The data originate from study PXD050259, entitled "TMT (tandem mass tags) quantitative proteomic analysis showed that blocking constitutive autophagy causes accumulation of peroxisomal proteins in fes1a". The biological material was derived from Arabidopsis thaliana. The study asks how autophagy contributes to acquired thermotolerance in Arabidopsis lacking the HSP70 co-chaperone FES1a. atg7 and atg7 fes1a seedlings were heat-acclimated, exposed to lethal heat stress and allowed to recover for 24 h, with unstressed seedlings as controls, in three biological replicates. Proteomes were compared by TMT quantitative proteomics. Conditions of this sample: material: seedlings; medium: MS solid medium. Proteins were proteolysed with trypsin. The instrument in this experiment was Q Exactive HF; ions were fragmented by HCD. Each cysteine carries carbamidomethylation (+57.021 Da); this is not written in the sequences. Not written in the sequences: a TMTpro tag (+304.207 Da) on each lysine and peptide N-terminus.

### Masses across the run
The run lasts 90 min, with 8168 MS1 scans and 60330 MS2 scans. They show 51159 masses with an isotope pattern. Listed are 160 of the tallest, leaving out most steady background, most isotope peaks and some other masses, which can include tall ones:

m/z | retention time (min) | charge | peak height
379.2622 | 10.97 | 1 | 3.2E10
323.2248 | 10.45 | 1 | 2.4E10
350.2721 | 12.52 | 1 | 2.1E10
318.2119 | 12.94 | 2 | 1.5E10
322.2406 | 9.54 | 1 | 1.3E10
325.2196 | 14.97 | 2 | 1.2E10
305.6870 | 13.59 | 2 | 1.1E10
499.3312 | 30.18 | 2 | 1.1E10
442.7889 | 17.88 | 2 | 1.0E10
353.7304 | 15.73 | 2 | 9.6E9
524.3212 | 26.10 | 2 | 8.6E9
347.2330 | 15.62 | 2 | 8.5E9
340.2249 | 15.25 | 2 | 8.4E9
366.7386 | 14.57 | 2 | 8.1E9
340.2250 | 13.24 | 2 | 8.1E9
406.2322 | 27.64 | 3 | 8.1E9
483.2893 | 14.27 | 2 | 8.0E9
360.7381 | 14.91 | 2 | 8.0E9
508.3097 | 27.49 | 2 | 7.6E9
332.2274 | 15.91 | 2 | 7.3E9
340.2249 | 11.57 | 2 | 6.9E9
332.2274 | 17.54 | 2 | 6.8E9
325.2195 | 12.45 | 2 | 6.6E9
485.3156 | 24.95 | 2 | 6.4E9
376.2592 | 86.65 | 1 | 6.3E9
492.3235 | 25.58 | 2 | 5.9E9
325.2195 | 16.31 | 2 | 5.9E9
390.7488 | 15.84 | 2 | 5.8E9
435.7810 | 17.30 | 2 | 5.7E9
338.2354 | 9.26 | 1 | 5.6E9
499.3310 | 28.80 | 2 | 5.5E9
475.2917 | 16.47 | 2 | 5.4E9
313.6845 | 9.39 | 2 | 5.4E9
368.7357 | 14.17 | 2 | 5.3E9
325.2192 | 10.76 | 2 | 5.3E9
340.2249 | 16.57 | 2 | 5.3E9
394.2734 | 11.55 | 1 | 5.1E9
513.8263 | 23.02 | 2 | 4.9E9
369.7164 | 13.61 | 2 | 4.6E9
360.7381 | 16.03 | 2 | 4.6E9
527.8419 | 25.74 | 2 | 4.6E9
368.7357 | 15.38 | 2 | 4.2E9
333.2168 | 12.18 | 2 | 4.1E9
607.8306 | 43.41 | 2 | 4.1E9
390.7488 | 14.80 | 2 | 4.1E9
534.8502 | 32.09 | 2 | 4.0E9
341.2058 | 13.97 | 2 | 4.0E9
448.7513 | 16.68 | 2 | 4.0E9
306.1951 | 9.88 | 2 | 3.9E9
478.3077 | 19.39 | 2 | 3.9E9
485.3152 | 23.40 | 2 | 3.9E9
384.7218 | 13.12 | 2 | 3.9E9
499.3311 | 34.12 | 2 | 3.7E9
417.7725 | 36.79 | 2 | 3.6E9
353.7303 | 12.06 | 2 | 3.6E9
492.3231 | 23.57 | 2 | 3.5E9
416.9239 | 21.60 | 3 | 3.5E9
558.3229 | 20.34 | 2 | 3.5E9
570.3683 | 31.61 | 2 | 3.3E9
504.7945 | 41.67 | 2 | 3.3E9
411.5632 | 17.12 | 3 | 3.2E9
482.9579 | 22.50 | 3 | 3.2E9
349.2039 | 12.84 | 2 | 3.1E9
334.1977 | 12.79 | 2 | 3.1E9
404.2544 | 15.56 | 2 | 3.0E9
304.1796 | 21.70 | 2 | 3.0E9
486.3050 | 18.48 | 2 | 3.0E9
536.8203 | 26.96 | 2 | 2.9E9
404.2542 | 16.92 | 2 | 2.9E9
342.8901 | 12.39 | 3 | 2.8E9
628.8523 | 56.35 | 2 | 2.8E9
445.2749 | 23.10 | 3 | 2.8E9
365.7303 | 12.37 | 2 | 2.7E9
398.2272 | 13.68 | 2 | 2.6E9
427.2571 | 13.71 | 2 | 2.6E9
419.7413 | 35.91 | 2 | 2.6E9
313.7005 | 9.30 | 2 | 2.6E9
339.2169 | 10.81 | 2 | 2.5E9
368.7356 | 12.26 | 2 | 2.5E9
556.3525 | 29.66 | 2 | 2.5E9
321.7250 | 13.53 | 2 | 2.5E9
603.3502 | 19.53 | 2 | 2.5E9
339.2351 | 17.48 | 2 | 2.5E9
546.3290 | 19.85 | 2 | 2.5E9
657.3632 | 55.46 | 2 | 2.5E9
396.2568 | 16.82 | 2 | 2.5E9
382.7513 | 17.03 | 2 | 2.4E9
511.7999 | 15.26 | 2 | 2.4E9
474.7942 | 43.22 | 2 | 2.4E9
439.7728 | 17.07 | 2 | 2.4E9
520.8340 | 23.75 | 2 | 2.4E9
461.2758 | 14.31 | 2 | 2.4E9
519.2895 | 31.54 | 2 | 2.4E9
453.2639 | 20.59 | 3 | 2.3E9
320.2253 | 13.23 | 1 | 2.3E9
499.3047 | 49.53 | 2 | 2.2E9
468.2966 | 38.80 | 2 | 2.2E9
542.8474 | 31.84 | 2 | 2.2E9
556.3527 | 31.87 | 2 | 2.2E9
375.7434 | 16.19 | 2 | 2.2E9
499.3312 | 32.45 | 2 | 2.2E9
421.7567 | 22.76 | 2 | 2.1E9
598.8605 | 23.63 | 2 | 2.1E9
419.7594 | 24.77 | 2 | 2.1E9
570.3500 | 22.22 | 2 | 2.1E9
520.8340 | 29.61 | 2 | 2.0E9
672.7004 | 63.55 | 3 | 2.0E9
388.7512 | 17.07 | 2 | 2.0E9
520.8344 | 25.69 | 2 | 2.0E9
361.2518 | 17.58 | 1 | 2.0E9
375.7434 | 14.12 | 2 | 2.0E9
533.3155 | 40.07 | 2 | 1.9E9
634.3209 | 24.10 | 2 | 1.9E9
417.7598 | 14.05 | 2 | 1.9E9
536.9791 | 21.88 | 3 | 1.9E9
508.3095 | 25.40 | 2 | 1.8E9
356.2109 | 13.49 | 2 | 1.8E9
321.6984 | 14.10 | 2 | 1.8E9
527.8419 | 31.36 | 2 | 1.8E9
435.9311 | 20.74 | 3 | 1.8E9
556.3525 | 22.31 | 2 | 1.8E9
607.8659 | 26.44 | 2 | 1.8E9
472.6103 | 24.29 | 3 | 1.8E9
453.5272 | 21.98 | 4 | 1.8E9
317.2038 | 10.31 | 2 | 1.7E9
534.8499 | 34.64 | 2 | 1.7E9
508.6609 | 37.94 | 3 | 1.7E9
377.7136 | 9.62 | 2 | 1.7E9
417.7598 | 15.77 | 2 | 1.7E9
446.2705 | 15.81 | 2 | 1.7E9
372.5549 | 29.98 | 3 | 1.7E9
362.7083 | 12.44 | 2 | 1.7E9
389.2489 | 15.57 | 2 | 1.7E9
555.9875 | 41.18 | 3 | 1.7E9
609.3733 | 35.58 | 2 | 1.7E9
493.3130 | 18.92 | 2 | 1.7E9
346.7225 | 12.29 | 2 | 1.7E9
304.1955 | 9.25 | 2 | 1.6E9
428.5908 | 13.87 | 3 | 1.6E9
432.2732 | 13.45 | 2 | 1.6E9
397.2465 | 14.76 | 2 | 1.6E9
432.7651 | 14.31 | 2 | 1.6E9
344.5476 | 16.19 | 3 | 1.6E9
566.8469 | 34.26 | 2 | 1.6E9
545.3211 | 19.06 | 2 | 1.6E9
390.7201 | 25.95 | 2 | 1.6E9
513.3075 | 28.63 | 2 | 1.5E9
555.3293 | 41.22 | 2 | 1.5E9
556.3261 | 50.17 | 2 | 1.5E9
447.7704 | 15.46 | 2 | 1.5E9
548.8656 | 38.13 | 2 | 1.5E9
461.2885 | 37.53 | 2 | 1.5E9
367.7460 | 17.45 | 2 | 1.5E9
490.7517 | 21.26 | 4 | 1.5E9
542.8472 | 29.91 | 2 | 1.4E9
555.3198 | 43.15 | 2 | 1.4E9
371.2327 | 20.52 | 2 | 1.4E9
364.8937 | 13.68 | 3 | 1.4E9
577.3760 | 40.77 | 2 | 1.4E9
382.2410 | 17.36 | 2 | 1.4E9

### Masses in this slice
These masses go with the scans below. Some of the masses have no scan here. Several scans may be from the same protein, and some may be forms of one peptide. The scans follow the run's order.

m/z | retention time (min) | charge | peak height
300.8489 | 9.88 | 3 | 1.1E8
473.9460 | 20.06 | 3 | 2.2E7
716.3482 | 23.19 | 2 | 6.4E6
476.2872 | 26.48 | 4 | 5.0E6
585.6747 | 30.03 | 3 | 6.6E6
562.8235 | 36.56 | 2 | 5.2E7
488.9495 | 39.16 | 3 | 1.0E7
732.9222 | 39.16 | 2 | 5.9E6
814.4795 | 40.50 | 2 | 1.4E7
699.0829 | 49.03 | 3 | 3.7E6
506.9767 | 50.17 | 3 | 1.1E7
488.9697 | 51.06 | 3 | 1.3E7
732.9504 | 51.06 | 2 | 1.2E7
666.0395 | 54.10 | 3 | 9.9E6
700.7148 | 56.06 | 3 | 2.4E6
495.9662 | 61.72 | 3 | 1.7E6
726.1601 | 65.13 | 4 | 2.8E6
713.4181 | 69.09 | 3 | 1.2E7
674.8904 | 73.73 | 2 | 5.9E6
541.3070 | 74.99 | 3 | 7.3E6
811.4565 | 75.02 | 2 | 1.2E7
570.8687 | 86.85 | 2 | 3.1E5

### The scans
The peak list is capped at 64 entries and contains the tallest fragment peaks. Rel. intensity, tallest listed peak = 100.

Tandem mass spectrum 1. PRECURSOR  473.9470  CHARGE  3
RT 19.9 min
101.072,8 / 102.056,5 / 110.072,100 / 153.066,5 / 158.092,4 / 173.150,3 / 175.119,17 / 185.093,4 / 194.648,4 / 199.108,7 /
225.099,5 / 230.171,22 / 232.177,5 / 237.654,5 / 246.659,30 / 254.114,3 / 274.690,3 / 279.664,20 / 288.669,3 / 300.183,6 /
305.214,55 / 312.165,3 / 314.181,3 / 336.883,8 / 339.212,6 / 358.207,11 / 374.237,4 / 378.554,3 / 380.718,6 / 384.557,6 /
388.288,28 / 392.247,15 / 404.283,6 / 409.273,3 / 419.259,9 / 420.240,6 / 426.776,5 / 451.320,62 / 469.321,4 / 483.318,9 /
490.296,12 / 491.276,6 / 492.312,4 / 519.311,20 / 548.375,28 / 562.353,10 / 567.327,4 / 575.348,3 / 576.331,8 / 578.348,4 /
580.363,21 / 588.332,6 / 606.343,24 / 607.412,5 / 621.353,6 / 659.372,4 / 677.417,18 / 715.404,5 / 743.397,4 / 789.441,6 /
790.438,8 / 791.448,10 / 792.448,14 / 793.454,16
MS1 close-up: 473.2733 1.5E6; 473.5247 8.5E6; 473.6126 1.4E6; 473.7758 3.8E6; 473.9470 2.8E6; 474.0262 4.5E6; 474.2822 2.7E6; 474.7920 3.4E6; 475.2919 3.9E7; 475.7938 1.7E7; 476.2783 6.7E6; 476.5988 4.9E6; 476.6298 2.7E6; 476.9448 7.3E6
Proposed sequence: VDSHQPK selected as M+1
P(correct): 85%
Competing matches: VDSHQ(deam)PK (confidence 15%)
Deamidation and a 13C precursor both add about 1 Da.
Source protein: non-specific serine/threonine protein kinase (C24_LOCUS9561, A0A5S9X3M0)
Ions assigned (top candidate): imm. Q = 101.072, imm. H = 110.072, y2²⁺ = 274.690, whole tag = 305.214, b1 = 404.283, y1 = 451.320, b2 = 519.311, y2 = 548.375, a3 = 578.348, b3-H2O = 588.332, b3 = 606.343, a4 = 715.404, b4 = 743.397

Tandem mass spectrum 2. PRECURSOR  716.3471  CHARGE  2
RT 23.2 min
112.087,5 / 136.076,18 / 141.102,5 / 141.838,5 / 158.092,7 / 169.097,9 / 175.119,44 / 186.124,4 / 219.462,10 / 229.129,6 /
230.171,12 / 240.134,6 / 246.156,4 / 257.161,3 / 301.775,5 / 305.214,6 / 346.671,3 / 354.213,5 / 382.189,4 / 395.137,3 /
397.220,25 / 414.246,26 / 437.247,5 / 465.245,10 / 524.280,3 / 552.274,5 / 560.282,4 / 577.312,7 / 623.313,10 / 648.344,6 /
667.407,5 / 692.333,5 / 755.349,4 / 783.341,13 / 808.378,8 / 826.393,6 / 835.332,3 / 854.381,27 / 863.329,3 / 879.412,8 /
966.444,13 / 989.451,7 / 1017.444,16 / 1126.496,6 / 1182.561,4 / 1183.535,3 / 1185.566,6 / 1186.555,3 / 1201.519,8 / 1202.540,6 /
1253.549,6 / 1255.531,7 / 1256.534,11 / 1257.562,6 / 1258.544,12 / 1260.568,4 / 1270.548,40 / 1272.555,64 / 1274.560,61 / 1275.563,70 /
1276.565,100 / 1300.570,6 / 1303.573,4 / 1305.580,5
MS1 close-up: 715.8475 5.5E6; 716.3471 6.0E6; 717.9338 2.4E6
Proposed sequence: CSACAYPAAR selected as M+1
P(correct): 99%
Source protein: Large ribosomal subunit protein eL37z (RPL37A, Q8LFH7) (or a close relative)
Ions assigned: imm. R-NH3 = 112.087, imm. Y = 136.076, y1-NH3 = 158.092, y1 = 175.119, y2-NH3 = 229.129, internal PAA = 240.134, y2 = 246.156, whole tag = 305.214, internal CAY = 395.137, y4-NH3 = 397.220, y4 = 414.246, a1 = 437.247, b1 = 465.245, a2 = 524.280, b2 = 552.274, y5-NH3 = 560.282, y5 = 577.312, b3 = 623.313, y6 = 648.344, a4 = 755.349, b4 = 783.341, y7 = 808.378, b5 = 854.381, y8 = 879.412, y9 = 966.444, a6 = 989.451, b6 = 1017.444

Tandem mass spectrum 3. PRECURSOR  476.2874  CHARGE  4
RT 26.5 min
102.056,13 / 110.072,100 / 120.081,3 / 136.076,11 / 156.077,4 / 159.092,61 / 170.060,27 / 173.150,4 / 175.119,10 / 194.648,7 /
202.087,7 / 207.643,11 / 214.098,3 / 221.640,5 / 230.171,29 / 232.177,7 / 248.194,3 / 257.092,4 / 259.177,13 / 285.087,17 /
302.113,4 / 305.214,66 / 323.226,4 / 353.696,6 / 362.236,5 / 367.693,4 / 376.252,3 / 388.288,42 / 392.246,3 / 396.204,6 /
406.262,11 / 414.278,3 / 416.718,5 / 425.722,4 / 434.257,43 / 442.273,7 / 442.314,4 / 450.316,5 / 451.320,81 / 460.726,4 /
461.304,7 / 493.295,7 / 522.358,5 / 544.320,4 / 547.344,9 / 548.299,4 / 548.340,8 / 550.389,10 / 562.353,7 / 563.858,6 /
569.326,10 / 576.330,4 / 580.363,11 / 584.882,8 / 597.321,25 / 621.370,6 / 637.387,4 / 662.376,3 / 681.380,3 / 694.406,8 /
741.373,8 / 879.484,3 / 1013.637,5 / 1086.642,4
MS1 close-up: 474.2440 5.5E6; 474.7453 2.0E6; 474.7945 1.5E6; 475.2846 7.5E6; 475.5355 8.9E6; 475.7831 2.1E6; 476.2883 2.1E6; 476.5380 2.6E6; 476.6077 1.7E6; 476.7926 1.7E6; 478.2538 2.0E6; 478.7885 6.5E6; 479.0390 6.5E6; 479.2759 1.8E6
Proposed sequence: EYHGEVKK
P(correct): 99%
Source protein: Leucine aminopeptidase (LKHA4, Q9FY49)
Ions assigned: imm. E = 102.056, imm. H = 110.072, imm. Y = 136.076, whole tag = 305.214, b3²⁺ = 367.693, b4²⁺ = 396.204, a1 = 406.262, b1 = 434.257, y2²⁺ = 442.314, y1 = 451.320, b5²⁺ = 460.726, a2 = 569.326, y5²⁺ = 584.882, b2 = 597.321

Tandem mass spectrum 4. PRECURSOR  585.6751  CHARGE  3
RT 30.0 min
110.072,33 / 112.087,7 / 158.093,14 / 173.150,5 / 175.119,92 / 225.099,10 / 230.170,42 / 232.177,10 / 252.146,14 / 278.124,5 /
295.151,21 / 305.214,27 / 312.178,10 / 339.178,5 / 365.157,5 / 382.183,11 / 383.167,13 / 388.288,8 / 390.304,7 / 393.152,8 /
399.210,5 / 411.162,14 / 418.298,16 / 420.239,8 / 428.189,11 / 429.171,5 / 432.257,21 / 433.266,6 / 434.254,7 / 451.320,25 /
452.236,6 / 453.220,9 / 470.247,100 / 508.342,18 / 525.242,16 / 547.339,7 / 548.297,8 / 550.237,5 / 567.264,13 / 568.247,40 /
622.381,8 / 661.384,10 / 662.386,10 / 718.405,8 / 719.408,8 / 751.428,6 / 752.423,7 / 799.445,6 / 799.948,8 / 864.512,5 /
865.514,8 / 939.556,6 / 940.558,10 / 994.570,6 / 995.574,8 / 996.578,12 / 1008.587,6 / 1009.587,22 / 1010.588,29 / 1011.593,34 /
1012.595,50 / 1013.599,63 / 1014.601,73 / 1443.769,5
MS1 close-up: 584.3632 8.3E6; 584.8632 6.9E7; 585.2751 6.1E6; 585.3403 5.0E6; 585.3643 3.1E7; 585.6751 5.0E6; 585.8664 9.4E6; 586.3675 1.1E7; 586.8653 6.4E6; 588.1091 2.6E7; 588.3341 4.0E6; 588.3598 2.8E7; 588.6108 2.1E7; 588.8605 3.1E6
Proposed sequence: QQDKVDSIGR selected as M+1
P(correct): 35%
Source protein: Ribosomal protein L18e/L15 superfamily protein (MUB3.19, Q9FLF3), if the peptide is right
Ions assigned: imm. R-NH3 = 112.087, y1-NH3 = 158.093, y1 = 175.119, whole tag = 305.214, y4 = 432.257, b1 = 433.266, y9²⁺ = 661.384

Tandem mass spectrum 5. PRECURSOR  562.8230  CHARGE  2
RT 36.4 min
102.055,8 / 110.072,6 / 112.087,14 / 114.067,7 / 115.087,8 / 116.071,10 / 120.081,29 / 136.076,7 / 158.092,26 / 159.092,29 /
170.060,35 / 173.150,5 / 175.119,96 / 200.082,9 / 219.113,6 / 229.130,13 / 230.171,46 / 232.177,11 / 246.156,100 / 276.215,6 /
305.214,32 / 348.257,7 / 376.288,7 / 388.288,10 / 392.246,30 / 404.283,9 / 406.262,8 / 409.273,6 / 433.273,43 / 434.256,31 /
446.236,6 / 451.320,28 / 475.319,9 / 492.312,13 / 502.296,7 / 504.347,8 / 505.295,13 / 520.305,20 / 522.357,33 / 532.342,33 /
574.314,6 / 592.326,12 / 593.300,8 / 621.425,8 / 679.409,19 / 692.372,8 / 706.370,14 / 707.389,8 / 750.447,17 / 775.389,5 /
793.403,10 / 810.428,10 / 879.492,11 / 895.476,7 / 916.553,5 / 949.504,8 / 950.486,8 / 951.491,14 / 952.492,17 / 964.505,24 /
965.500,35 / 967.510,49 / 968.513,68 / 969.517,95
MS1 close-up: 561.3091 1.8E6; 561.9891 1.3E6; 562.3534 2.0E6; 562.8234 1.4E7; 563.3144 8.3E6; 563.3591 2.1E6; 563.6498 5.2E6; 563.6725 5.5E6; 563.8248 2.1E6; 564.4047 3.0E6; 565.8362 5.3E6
Proposed sequence: QVFAEAR
P(correct): 99%
Source protein: Leucine aminopeptidase (LKHA4, Q9FY49)
Ions assigned: imm. E = 102.055, imm. R-NH3 = 112.087, imm. F = 120.081, y1-NH3 = 158.092, y1 = 175.119, y2-NH3 = 229.130, y2 = 246.156, whole tag = 305.214, b1 = 433.273, y4 = 446.236, a2 = 504.347, b2 = 532.342, y5 = 593.300, b3 = 679.409, y6 = 692.372, b4 = 750.447, b5 = 879.492

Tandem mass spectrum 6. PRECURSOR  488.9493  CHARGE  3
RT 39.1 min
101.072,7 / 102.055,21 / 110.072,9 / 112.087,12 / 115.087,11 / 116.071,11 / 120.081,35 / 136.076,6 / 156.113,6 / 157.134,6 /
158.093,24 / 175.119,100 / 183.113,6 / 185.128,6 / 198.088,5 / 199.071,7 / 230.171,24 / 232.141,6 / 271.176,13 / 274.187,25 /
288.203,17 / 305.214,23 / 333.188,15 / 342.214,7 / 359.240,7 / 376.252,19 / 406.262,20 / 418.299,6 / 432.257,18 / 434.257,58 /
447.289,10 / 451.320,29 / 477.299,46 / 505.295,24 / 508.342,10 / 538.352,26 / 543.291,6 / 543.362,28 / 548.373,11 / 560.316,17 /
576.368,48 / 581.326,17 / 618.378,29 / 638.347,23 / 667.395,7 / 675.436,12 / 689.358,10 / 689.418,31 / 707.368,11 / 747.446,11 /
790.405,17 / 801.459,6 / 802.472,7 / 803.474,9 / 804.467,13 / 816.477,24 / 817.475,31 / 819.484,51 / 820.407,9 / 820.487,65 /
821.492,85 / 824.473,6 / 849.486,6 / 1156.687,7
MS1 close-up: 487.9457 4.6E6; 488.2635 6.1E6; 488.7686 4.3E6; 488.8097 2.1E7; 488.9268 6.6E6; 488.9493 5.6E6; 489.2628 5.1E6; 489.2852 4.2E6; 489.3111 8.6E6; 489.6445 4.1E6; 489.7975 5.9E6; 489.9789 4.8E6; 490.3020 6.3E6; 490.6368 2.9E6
Proposed sequence: TAVVTEQVTGR
P(correct): 99%
Source protein: Aldose 1-epimerase (T23J7.130, Q9STT3)
Ions assigned: imm. Q = 101.072, imm. E = 102.055, imm. R-NH3 = 112.087, y1-NH3 = 158.093, y1 = 175.119, y2 = 232.141, whole tag = 305.214, y3 = 333.188, b1 = 406.262, y4 = 432.257, b2 = 477.299, y5-NH3 = 543.291, a3 = 548.373, y5 = 560.316, b3 = 576.368, b4 = 675.436, y6 = 689.358, y7 = 790.405

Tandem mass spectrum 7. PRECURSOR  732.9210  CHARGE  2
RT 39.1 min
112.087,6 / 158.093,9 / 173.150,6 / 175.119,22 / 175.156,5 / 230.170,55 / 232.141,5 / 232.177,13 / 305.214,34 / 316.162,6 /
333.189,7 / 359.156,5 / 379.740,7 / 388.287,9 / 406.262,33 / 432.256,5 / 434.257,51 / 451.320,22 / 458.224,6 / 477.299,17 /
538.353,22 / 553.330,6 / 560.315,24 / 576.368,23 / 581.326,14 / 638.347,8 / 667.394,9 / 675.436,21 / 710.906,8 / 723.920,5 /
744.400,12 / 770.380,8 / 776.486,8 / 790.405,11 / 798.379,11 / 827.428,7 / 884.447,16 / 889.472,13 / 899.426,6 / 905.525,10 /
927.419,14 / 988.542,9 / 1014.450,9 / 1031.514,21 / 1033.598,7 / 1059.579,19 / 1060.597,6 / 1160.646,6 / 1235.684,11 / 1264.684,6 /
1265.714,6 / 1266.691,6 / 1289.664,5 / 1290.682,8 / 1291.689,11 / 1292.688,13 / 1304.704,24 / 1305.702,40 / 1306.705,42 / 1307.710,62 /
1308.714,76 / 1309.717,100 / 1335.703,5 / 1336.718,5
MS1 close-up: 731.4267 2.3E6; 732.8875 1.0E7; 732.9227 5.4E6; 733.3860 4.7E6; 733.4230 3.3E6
Same neutral mass as scan 6, at another charge and at about the same time. The peaks in common include scan 6's b3, b4, y1, y2, y3, y4, y5 and y7.
Proposed sequence: TAVVTEQVTGR
P(correct): 99%
Source protein: Aldose 1-epimerase (T23J7.130, Q9STT3)
Ions assigned: imm. R-NH3 = 112.087, y1-NH3 = 158.093, y1 = 175.119, y2 = 232.141, whole tag = 305.214, y3-NH3 = 316.162, y3 = 333.189, internal TEQ = 359.156, b1 = 406.262, y4 = 432.256, internal VTEQ = 458.224, b2 = 477.299, y5 = 560.315, b3 = 576.368, b4 = 675.436, parent-H2O²⁺ = 723.920, b5 = 776.486, y7 = 790.405, y8 = 889.472, b6 = 905.525, y9 = 988.542, y10 = 1059.579
Likely interfering peptide: EFGCESK (2+, m/z 732.89): y1 = 451.320, y2 = 538.353, b2 = 581.326, b3 = 638.347, y3 = 667.394, b4 = 798.379, y4 = 827.428, y5 = 884.447, b5 = 927.419, b6 = 1014.450, y6 = 1031.514

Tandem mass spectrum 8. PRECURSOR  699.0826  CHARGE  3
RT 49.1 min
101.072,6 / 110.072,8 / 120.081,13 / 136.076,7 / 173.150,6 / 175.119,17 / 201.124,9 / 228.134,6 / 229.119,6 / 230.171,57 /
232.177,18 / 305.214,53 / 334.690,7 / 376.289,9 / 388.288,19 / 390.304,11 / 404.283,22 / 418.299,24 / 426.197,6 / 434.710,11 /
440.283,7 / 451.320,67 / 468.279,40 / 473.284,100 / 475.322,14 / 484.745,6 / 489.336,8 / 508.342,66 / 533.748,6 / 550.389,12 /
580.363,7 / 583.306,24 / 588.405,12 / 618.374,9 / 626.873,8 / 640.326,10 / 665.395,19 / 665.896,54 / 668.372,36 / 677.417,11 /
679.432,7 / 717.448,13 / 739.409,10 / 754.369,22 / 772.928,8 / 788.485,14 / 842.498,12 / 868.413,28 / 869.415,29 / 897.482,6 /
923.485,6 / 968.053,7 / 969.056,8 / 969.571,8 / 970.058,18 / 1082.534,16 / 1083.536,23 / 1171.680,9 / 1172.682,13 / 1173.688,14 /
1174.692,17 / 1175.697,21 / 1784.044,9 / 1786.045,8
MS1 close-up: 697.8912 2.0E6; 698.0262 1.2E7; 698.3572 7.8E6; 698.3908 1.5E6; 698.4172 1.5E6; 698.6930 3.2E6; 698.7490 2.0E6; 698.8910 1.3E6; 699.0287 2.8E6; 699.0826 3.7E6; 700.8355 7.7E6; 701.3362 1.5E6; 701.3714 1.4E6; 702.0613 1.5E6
Proposed sequence: LAESKDYEVK selected as M+1
P(correct): 90%
Source protein: Leucine aminopeptidase (LKHA4, Q9FY49)
Ions assigned: imm. Y = 136.076, whole tag = 305.214, a1 = 390.304, b1 = 418.299, y1 = 451.320, b2 = 489.336, y2 = 550.389, b3 = 618.374, b6²⁺ = 626.873, y3 = 679.432, b8²⁺ = 772.928, y4 = 842.498

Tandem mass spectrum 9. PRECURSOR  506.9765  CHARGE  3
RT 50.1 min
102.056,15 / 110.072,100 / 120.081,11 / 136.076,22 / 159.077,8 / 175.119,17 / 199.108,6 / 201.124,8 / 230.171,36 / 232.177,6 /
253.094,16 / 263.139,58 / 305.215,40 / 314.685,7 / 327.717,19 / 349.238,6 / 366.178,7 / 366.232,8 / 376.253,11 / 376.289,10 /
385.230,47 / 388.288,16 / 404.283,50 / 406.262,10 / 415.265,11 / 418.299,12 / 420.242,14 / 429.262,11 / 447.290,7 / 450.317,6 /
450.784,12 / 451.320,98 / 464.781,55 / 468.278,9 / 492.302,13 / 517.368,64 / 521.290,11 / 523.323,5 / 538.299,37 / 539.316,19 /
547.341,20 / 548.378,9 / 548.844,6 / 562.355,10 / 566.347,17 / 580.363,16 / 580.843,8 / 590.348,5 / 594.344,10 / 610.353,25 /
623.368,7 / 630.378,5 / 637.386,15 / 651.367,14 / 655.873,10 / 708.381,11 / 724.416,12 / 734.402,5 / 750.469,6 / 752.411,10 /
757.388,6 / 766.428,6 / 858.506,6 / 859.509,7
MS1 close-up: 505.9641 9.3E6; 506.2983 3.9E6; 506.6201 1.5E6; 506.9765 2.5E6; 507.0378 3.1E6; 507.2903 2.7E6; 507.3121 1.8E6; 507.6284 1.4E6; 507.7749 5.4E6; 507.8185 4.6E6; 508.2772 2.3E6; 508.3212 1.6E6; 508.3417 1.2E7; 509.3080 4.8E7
Proposed sequence: VIHDLADK
P(correct): 99%
Source protein: Methionine aminopeptidase 1D, chloroplastic/mitochondrial (MAP1D, Q9FV50)
Ions assigned: imm. H = 110.072, whole tag = 305.215, b3²⁺ = 327.717, internal IHD = 366.178, a1 = 376.289, b4²⁺ = 385.230, b1 = 404.283, y1 = 451.320, b2 = 517.368, y2 = 566.347, y3 = 637.386, y4 = 750.469

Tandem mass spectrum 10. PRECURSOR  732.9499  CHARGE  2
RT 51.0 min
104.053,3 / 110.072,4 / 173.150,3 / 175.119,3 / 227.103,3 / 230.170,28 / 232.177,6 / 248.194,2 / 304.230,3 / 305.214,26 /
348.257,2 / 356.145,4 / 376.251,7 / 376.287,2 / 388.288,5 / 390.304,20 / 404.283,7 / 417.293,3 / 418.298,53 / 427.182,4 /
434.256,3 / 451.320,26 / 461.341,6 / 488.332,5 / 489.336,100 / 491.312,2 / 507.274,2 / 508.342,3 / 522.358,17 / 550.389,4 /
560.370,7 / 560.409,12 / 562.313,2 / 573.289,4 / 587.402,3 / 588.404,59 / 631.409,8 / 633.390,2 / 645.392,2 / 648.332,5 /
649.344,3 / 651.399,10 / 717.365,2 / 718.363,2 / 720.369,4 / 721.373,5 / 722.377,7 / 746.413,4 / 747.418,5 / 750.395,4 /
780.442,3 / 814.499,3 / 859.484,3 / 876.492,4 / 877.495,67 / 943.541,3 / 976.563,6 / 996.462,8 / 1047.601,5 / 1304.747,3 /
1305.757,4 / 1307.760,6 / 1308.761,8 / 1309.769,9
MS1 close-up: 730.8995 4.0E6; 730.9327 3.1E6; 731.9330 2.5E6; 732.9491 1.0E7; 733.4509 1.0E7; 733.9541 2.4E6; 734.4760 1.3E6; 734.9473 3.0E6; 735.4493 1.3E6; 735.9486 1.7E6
Proposed sequence: LAVPEEAK
P(correct): 99%
Source protein: Leucine aminopeptidase (LKHA4, Q9FY49)
Ions assigned: internal PE = 227.103, whole tag = 305.214, internal PEE = 356.145, a1 = 390.304, b1 = 418.298, internal PEEA = 427.182, y1 = 451.320, a2 = 461.341, b2 = 489.336, y2 = 522.358, a3 = 560.409, b3 = 588.404, y3-H2O = 633.390, y3 = 651.399, y4 = 780.442, b5 = 814.499, y5-H2O = 859.484, y5 = 877.495, b6 = 943.541, y6 = 976.563, y7 = 1047.601

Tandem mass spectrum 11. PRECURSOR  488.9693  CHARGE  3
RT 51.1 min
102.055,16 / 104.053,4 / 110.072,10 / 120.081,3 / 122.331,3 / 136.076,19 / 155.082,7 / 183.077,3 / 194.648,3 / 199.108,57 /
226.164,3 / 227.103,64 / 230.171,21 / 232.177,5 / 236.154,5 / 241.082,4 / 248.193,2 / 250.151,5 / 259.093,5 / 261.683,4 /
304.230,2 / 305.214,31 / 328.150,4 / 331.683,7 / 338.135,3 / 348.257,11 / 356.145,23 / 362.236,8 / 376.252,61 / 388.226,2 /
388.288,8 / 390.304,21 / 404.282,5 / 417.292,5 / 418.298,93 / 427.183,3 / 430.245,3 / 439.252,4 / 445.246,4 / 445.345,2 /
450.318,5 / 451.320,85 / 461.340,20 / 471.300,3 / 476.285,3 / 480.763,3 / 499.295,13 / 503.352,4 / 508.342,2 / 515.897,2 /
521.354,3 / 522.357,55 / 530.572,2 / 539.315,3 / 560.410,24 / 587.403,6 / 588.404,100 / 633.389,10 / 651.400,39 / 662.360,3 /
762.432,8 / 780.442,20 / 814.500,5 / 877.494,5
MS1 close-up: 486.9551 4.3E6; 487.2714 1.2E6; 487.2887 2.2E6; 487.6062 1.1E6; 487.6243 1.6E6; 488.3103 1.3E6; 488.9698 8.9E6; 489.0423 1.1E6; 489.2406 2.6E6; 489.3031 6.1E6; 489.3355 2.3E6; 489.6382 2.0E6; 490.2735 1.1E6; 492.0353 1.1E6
The same neutral mass as scan 10, at another charge and at about the same time. The peaks in common include scan 10's b1, b3, b5, y1, y2, y3, y4 and y5.
Proposed sequence: LAVPEEAK
P(correct): 99%
Source protein: Leucine aminopeptidase (LKHA4, Q9FY49)
Ions assigned: imm. E = 102.055, internal PE-CO = 199.108, y1²⁺ = 226.164, internal PE = 227.103, internal EE-H2O = 241.082, internal EE = 259.093, y2²⁺ = 261.683, whole tag = 305.214, internal PEE-H2O = 338.135, internal PEE = 356.145, a1 = 390.304, b1 = 418.298, internal PEEA = 427.183, y5-H2O²⁺ = 430.245, y5²⁺ = 439.252, y1 = 451.320, a2 = 461.340, y2 = 522.357, a3 = 560.410, b3 = 588.404, y3-H2O = 633.389, y3 = 651.400, y4-H2O = 762.432, y4 = 780.442, b5 = 814.500, y5 = 877.494

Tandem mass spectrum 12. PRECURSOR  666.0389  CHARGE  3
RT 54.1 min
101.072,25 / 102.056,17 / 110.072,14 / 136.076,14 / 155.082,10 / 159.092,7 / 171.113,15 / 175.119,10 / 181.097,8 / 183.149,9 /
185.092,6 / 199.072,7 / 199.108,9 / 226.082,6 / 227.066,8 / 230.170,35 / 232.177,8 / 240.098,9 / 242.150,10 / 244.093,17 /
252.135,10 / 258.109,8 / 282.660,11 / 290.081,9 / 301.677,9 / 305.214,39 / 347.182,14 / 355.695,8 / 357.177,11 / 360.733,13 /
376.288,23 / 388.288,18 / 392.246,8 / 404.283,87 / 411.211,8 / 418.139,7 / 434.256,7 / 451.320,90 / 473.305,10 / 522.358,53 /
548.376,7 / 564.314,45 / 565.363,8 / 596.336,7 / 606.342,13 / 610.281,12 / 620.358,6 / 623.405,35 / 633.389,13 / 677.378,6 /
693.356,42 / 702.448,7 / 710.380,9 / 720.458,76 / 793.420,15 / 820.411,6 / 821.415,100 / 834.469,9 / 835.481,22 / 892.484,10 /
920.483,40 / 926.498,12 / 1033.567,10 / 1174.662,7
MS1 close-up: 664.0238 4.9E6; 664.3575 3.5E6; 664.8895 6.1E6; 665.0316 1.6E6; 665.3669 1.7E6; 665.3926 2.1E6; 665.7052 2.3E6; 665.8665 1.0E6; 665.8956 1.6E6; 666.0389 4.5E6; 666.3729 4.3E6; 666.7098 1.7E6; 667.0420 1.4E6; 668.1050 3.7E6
Proposed sequence: VCEQVLQDPTAK
P(correct): 99%
Source protein: DNAJ heat shock N-terminal domain-containing protein (At1g21080, F4HWD5)
Ions assigned: imm. Q = 101.072, imm. E = 102.056, internal PT-CO = 171.113, internal PT-H2O = 181.097, internal PT = 199.108, internal EQ-H2O = 240.098, internal LQ = 242.150, internal QD = 244.093, internal EQ = 258.109, internal CE = 290.081, whole tag = 305.214, internal EQV = 357.177, y4²⁺ = 360.733, a1 = 376.288, b1 = 404.283, internal CEQ = 418.139, y1 = 451.320, y2 = 522.358, b2 = 564.314, y3 = 623.405, b3 = 693.356, y4-H2O = 702.448, y4 = 720.458, a4 = 793.420, b4 = 821.415, y5 = 835.481, a5 = 892.484, b5 = 920.483, b6 = 1033.567

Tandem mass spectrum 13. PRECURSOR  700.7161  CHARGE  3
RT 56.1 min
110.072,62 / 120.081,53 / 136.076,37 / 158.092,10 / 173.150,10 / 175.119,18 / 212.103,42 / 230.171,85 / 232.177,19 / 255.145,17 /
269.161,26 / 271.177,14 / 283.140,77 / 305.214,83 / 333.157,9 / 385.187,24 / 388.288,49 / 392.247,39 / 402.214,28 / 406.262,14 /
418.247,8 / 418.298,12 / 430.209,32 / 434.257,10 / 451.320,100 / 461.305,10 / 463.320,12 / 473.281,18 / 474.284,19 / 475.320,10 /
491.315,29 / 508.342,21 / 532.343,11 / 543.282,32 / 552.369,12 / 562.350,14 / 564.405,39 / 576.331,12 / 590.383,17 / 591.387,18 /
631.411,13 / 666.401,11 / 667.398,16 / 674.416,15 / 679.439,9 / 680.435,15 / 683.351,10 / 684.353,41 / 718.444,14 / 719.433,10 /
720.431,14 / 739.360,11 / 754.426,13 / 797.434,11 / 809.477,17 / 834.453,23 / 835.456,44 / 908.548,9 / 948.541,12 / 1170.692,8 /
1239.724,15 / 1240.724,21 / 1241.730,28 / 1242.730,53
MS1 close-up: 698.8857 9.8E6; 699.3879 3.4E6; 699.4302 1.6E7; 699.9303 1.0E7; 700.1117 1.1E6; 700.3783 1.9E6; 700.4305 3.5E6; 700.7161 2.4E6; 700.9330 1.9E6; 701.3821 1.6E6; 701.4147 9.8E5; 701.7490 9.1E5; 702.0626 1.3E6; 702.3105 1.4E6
Proposed sequence: NLVSHDDFISDTK selected as M+1
P(correct): 99%
Source protein: Probable protein phosphatase 2C 11 (At1g43900, Q8VZN9)
Ions assigned: imm. H = 110.072, imm. F = 120.081, whole tag = 305.214, y5²⁺ = 434.257, y1 = 451.320, b2 = 532.343, b7²⁺ = 543.282, y2 = 552.369, b3 = 631.411, y3 = 667.398, b4 = 718.444, y4 = 754.426

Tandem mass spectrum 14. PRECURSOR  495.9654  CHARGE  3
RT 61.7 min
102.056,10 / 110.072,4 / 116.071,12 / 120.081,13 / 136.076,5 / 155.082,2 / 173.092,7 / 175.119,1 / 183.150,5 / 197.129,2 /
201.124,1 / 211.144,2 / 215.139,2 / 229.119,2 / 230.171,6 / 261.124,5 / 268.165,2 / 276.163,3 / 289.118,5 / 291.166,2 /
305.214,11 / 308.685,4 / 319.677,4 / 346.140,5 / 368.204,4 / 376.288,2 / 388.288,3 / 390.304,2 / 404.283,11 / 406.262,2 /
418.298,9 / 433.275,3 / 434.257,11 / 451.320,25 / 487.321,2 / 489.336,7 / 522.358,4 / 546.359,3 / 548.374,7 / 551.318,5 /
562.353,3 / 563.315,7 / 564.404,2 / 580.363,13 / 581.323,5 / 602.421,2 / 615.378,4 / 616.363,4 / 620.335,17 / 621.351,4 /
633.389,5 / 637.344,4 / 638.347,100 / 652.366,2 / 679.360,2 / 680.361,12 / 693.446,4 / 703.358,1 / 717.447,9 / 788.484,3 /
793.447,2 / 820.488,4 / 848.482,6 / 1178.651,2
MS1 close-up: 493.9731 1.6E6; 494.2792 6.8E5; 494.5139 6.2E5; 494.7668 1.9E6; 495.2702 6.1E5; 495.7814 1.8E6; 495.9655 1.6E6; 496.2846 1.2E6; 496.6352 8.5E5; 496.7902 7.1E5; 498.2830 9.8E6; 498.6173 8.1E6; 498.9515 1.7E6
Proposed sequence: VM(ox)EILEK
P(correct): 99%
Source protein: Pentatricopeptide repeat-containing protein At3g04760, chloroplastic (At3g04760, Q9SR00)
Ions assigned: imm. E = 102.056, whole tag = 305.214, a1 = 376.288, b1 = 404.283, y1 = 451.320, b2-CH4SO = 487.321, b2 = 551.318, y2-H2O = 562.353, y2 = 580.363, b3-CH4SO = 616.363, a3 = 652.366, b3 = 680.361, y3 = 693.446, b4 = 793.447

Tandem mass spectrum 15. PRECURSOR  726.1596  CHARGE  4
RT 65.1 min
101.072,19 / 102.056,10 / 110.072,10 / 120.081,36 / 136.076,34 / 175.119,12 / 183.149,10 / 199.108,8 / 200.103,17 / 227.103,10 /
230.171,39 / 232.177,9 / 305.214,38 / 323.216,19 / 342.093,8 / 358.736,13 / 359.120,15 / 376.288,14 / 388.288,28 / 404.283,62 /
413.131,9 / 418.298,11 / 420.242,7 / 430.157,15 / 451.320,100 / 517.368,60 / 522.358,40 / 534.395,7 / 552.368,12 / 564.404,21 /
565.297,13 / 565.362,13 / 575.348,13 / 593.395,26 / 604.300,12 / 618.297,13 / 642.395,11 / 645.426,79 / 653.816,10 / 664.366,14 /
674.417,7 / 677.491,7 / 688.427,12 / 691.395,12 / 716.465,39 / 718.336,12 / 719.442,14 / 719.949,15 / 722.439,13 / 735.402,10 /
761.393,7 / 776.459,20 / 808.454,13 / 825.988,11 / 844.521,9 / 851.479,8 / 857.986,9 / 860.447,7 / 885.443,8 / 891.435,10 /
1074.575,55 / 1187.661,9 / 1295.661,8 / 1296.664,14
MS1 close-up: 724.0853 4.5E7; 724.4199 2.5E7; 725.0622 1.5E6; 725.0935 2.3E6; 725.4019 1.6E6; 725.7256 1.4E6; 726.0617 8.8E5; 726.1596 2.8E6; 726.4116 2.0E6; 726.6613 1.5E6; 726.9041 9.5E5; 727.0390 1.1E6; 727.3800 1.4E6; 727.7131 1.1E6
Proposed sequence: VLQAQDDIVNAM(ox)KEEAAK
P(correct): 99%
Source protein: V-type proton ATPase subunit E3 (VHA-E3, P0CAN7)
Ions assigned: imm. Q = 101.072, imm. E = 102.056, internal QA = 200.103, whole tag = 305.214, internal QDD = 359.120, a1 = 376.288, b1 = 404.283, internal AQDD = 430.157, y1 = 451.320, b2 = 517.368, y2 = 522.358, y3 = 593.395, y6²⁺ = 642.395, b3 = 645.426, internal KEE = 691.395, b4 = 716.465, y4 = 722.439, y9-CH4SO²⁺ = 776.459, y9²⁺ = 808.454, y10-CH4SO²⁺ = 825.988, b5 = 844.521, y5 = 851.479, y10²⁺ = 857.986, b7 = 1074.575, b8 = 1187.661

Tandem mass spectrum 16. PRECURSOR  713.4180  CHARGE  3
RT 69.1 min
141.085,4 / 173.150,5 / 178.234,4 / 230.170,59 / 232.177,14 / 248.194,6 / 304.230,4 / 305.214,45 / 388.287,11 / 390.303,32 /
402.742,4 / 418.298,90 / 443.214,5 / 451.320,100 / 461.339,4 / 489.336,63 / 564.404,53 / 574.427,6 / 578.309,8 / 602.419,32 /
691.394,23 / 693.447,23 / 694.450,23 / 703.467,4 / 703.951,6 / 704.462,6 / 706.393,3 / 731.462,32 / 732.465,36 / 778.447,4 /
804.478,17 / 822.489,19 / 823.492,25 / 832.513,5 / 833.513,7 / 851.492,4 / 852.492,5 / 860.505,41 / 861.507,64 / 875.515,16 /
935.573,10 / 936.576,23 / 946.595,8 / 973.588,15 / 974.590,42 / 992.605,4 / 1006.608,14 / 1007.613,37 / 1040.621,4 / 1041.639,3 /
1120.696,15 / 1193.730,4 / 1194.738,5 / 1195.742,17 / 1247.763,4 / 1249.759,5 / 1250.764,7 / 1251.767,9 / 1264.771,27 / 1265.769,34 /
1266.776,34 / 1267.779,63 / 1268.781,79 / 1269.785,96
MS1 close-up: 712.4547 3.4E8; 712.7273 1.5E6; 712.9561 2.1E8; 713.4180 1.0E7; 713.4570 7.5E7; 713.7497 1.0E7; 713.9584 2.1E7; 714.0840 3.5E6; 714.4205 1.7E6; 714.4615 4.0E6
Proposed sequence: EGSLLAVSGNENVIK
P(correct): 99%
Source protein: Protein TOPLESS (TPL, Q94AI7)
Ions assigned: whole tag = 305.214, y1 = 451.320, y2 = 564.404, b3 = 578.309, b4 = 691.394, b5 = 804.478, b6 = 875.515, a7 = 946.595, b7 = 974.590
Likely interfering peptide: LALEEIK (2+, m/z 712.45): b2 = 489.336, b3 = 602.419, y3 = 693.447, b4 = 731.462, y4 = 822.489, b5 = 860.505, y5 = 935.573, b6 = 973.588, y6 = 1006.608

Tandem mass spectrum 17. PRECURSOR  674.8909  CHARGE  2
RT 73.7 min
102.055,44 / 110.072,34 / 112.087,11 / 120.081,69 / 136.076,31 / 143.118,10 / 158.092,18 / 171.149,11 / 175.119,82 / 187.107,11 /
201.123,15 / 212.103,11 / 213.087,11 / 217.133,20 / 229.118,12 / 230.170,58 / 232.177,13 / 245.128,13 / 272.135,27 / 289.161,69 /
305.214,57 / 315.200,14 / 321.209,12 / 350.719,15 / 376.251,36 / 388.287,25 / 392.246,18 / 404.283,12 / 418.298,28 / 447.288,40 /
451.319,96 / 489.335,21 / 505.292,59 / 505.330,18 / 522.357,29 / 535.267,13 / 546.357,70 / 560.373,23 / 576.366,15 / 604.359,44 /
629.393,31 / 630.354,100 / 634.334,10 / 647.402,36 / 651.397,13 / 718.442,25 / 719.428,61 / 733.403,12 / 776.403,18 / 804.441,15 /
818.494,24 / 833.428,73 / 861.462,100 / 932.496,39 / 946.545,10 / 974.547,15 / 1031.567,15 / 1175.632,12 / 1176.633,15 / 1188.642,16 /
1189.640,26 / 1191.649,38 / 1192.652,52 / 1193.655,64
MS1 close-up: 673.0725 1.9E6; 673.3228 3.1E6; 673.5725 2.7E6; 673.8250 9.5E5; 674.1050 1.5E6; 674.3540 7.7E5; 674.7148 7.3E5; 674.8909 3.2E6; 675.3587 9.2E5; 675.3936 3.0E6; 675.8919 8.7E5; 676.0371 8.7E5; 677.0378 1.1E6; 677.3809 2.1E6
Proposed sequence: SLVDVLENR
P(correct): 99%
Source protein: non-specific serine/threonine protein kinase (C24_LOCUS9561, A0A5S9X3M0)
Ions assigned: imm. E = 102.055, imm. R-NH3 = 112.087, y1-NH3 = 158.092, y1 = 175.119, y2-NH3 = 272.135, y2 = 289.161, whole tag = 305.214, b1 = 392.246, b2 = 505.330, y5 = 630.354, b4 = 719.428, b5 = 818.494

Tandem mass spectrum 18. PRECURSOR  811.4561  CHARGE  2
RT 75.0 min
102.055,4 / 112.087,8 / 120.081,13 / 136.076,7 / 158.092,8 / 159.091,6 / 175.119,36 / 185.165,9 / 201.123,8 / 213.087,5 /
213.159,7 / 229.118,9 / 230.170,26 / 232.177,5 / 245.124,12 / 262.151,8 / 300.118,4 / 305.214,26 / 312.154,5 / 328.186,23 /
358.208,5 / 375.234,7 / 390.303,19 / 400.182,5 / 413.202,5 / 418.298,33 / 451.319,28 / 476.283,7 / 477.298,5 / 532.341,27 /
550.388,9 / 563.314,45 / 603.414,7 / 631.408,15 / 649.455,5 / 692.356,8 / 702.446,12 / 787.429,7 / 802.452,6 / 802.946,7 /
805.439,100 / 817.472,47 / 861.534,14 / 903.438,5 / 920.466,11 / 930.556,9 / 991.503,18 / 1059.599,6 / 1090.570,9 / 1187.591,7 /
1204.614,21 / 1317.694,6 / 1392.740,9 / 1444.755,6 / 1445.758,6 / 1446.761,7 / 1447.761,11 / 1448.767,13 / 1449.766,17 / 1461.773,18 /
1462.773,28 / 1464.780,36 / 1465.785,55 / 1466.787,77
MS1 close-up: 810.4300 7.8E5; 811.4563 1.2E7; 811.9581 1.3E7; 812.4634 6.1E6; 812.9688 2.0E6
Proposed sequence: LNVADIESTISR
P(correct): 99%
Source protein: DNAJ heat shock N-terminal domain-containing protein (At1g21080, F4HWD5)
Ions assigned: imm. E = 102.055, imm. R-NH3 = 112.087, y1-NH3 = 158.092, y1 = 175.119, internal IS = 201.123, internal DI = 229.118, y2-NH3 = 245.124, y2 = 262.151, whole tag = 305.214, y3-NH3 = 358.208, y3 = 375.234, a1 = 390.303, internal NVAD = 400.182, b1 = 418.298, y4 = 476.283, b2 = 532.341, y5 = 563.314, a3 = 603.414, b3 = 631.408, y6 = 692.356, b4 = 702.446, y7-H2O = 787.429, parent-H2O²⁺ = 802.452, parent-NH3²⁺ = 802.946, y7 = 805.439, b5 = 817.472, y8-NH3 = 903.438, y8 = 920.466, b6 = 930.556, y9 = 991.503, b7 = 1059.599, y10 = 1090.570, y11-NH3 = 1187.591, y11 = 1204.614

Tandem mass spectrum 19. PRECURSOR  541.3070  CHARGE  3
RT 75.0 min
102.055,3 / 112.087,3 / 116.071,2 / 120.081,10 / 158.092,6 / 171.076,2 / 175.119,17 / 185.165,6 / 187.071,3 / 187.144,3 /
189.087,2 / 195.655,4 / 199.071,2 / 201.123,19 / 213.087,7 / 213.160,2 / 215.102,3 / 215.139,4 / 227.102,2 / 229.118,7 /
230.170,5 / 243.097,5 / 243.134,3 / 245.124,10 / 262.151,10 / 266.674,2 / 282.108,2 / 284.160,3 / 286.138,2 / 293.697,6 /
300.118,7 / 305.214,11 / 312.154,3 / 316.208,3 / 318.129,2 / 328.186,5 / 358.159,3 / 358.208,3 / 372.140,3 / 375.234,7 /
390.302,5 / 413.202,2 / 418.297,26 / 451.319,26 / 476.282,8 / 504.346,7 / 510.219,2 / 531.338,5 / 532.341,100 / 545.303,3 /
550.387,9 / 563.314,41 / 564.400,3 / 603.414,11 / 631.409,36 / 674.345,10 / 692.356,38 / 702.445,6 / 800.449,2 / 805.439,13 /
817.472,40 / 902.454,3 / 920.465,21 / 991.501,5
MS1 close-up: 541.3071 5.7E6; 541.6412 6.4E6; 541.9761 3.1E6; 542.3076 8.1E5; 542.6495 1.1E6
The same neutral mass as scan 18, in a different charge state and at about the same time. Recurring here: scan 18's y2, y3, y4, y5, y6, y7, y8 and y9.
Proposed sequence: LNVADIESTISR
P(correct): 99%
Source protein: DNAJ heat shock N-terminal domain-containing protein (At1g21080, F4HWD5)
Ions assigned: imm. E = 102.055, imm. R-NH3 = 112.087, y1-NH3 = 158.092, internal ST-H2O = 171.076, y1 = 175.119, internal AD = 187.071, internal TI-CO = 187.144, internal ST = 189.087, internal IS = 201.123, internal TI = 215.139, internal DI = 229.118, internal IE = 243.134, y2-NH3 = 245.124, y2 = 262.151, internal VAD = 286.138, internal EST-H2O = 300.118, whole tag = 305.214, internal EST = 318.129, internal DIE = 358.159, y3-NH3 = 358.208, y3 = 375.234, a1 = 390.302, b1 = 418.297, y4 = 476.282, a2 = 504.346, b2 = 532.341, y5-H2O = 545.303, y5 = 563.314, a3 = 603.414, b3 = 631.409, y6-H2O = 674.345, y6 = 692.356, b4 = 702.445, b5-NH3 = 800.449, y7 = 805.439, b5 = 817.472, y8-H2O = 902.454, y8 = 920.465, y9 = 991.501

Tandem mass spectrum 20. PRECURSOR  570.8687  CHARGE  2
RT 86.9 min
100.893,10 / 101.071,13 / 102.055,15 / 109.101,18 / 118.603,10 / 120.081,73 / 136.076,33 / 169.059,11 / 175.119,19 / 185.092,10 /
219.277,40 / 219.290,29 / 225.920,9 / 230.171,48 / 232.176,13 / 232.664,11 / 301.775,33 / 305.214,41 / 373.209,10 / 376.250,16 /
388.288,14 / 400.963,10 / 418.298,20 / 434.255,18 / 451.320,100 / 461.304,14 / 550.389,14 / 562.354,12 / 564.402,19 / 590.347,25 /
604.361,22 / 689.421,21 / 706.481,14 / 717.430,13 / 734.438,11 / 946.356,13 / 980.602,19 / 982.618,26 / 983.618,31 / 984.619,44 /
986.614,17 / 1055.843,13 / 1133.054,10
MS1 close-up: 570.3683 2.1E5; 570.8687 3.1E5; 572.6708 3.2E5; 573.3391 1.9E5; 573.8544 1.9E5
Proposed sequence: unknown

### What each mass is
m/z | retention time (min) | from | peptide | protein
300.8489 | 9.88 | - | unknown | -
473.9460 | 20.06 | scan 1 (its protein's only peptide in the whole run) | VDSHQPK selected as M+1 | non-specific serine/threonine protein kinase (A0A5S9X3M0) (rests on one peptide)
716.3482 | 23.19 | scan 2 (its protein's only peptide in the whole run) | CSACAYPAAR selected as M+1 | RPL37A (or a close relative) (rests on one peptide)
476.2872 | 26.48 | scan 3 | EYHGEVKK | LKHA4
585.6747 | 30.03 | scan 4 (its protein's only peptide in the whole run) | QQDKVDSIGR selected as M+1 (only a guess) | MUB3.19, if the peptide is right (rests on one peptide)
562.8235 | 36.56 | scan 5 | QVFAEAR | LKHA4
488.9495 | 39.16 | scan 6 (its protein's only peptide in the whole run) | TAVVTEQVTGR | T23J7.130 (rests on one peptide)
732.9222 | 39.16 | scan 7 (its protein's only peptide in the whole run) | TAVVTEQVTGR | T23J7.130 (rests on one peptide)
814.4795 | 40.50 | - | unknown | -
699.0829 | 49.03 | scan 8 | LAESKDYEVK selected as M+1 | LKHA4
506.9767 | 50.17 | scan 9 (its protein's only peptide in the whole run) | VIHDLADK | MAP1D (rests on one peptide)
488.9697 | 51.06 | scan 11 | LAVPEEAK | LKHA4
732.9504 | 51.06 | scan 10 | LAVPEEAK | LKHA4
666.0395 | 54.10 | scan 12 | VCEQVLQDPTAK | DNAJ heat shock N-terminal domain-containing protein (F4HWD5)
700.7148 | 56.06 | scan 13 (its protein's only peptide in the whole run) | NLVSHDDFISDTK selected as M+1 | At1g43900 (rests on one peptide)
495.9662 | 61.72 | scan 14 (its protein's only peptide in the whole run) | VM(ox)EILEK | At3g04760 (rests on one peptide)
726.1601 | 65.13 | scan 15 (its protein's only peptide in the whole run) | VLQAQDDIVNAM(ox)KEEAAK | VHA-E3 (rests on one peptide)
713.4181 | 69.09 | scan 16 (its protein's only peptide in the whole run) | EGSLLAVSGNENVIK | TPL (rests on one peptide)
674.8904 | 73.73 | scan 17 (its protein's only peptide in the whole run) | SLVDVLENR | non-specific serine/threonine protein kinase (A0A5S9X3M0) (rests on one peptide)
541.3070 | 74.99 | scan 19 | LNVADIESTISR | DNAJ heat shock N-terminal domain-containing protein (F4HWD5)
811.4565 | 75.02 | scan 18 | LNVADIESTISR | DNAJ heat shock N-terminal domain-containing protein (F4HWD5)
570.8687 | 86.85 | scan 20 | unknown | -

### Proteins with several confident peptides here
- Scans 1 and 17: 2 peptides of non-specific serine/threonine protein kinase (C24_LOCUS9561, A0A5S9X3M0). These scans cover residues 127-135 and 405-411 of its 683 residues.
- Scans 3, 5, 8, 10 and 11: 4 peptides of Leucine aminopeptidase (LKHA4, Q9FY49). These scans cover residues 173-180, 529-538, 552-559 and 591-597 of its 616 residues.
- Scans 12, 18 and 19: 2 peptides of DNAJ heat shock N-terminal domain-containing protein (At1g21080, F4HWD5). These scans cover residues 269-292 of its 400 residues.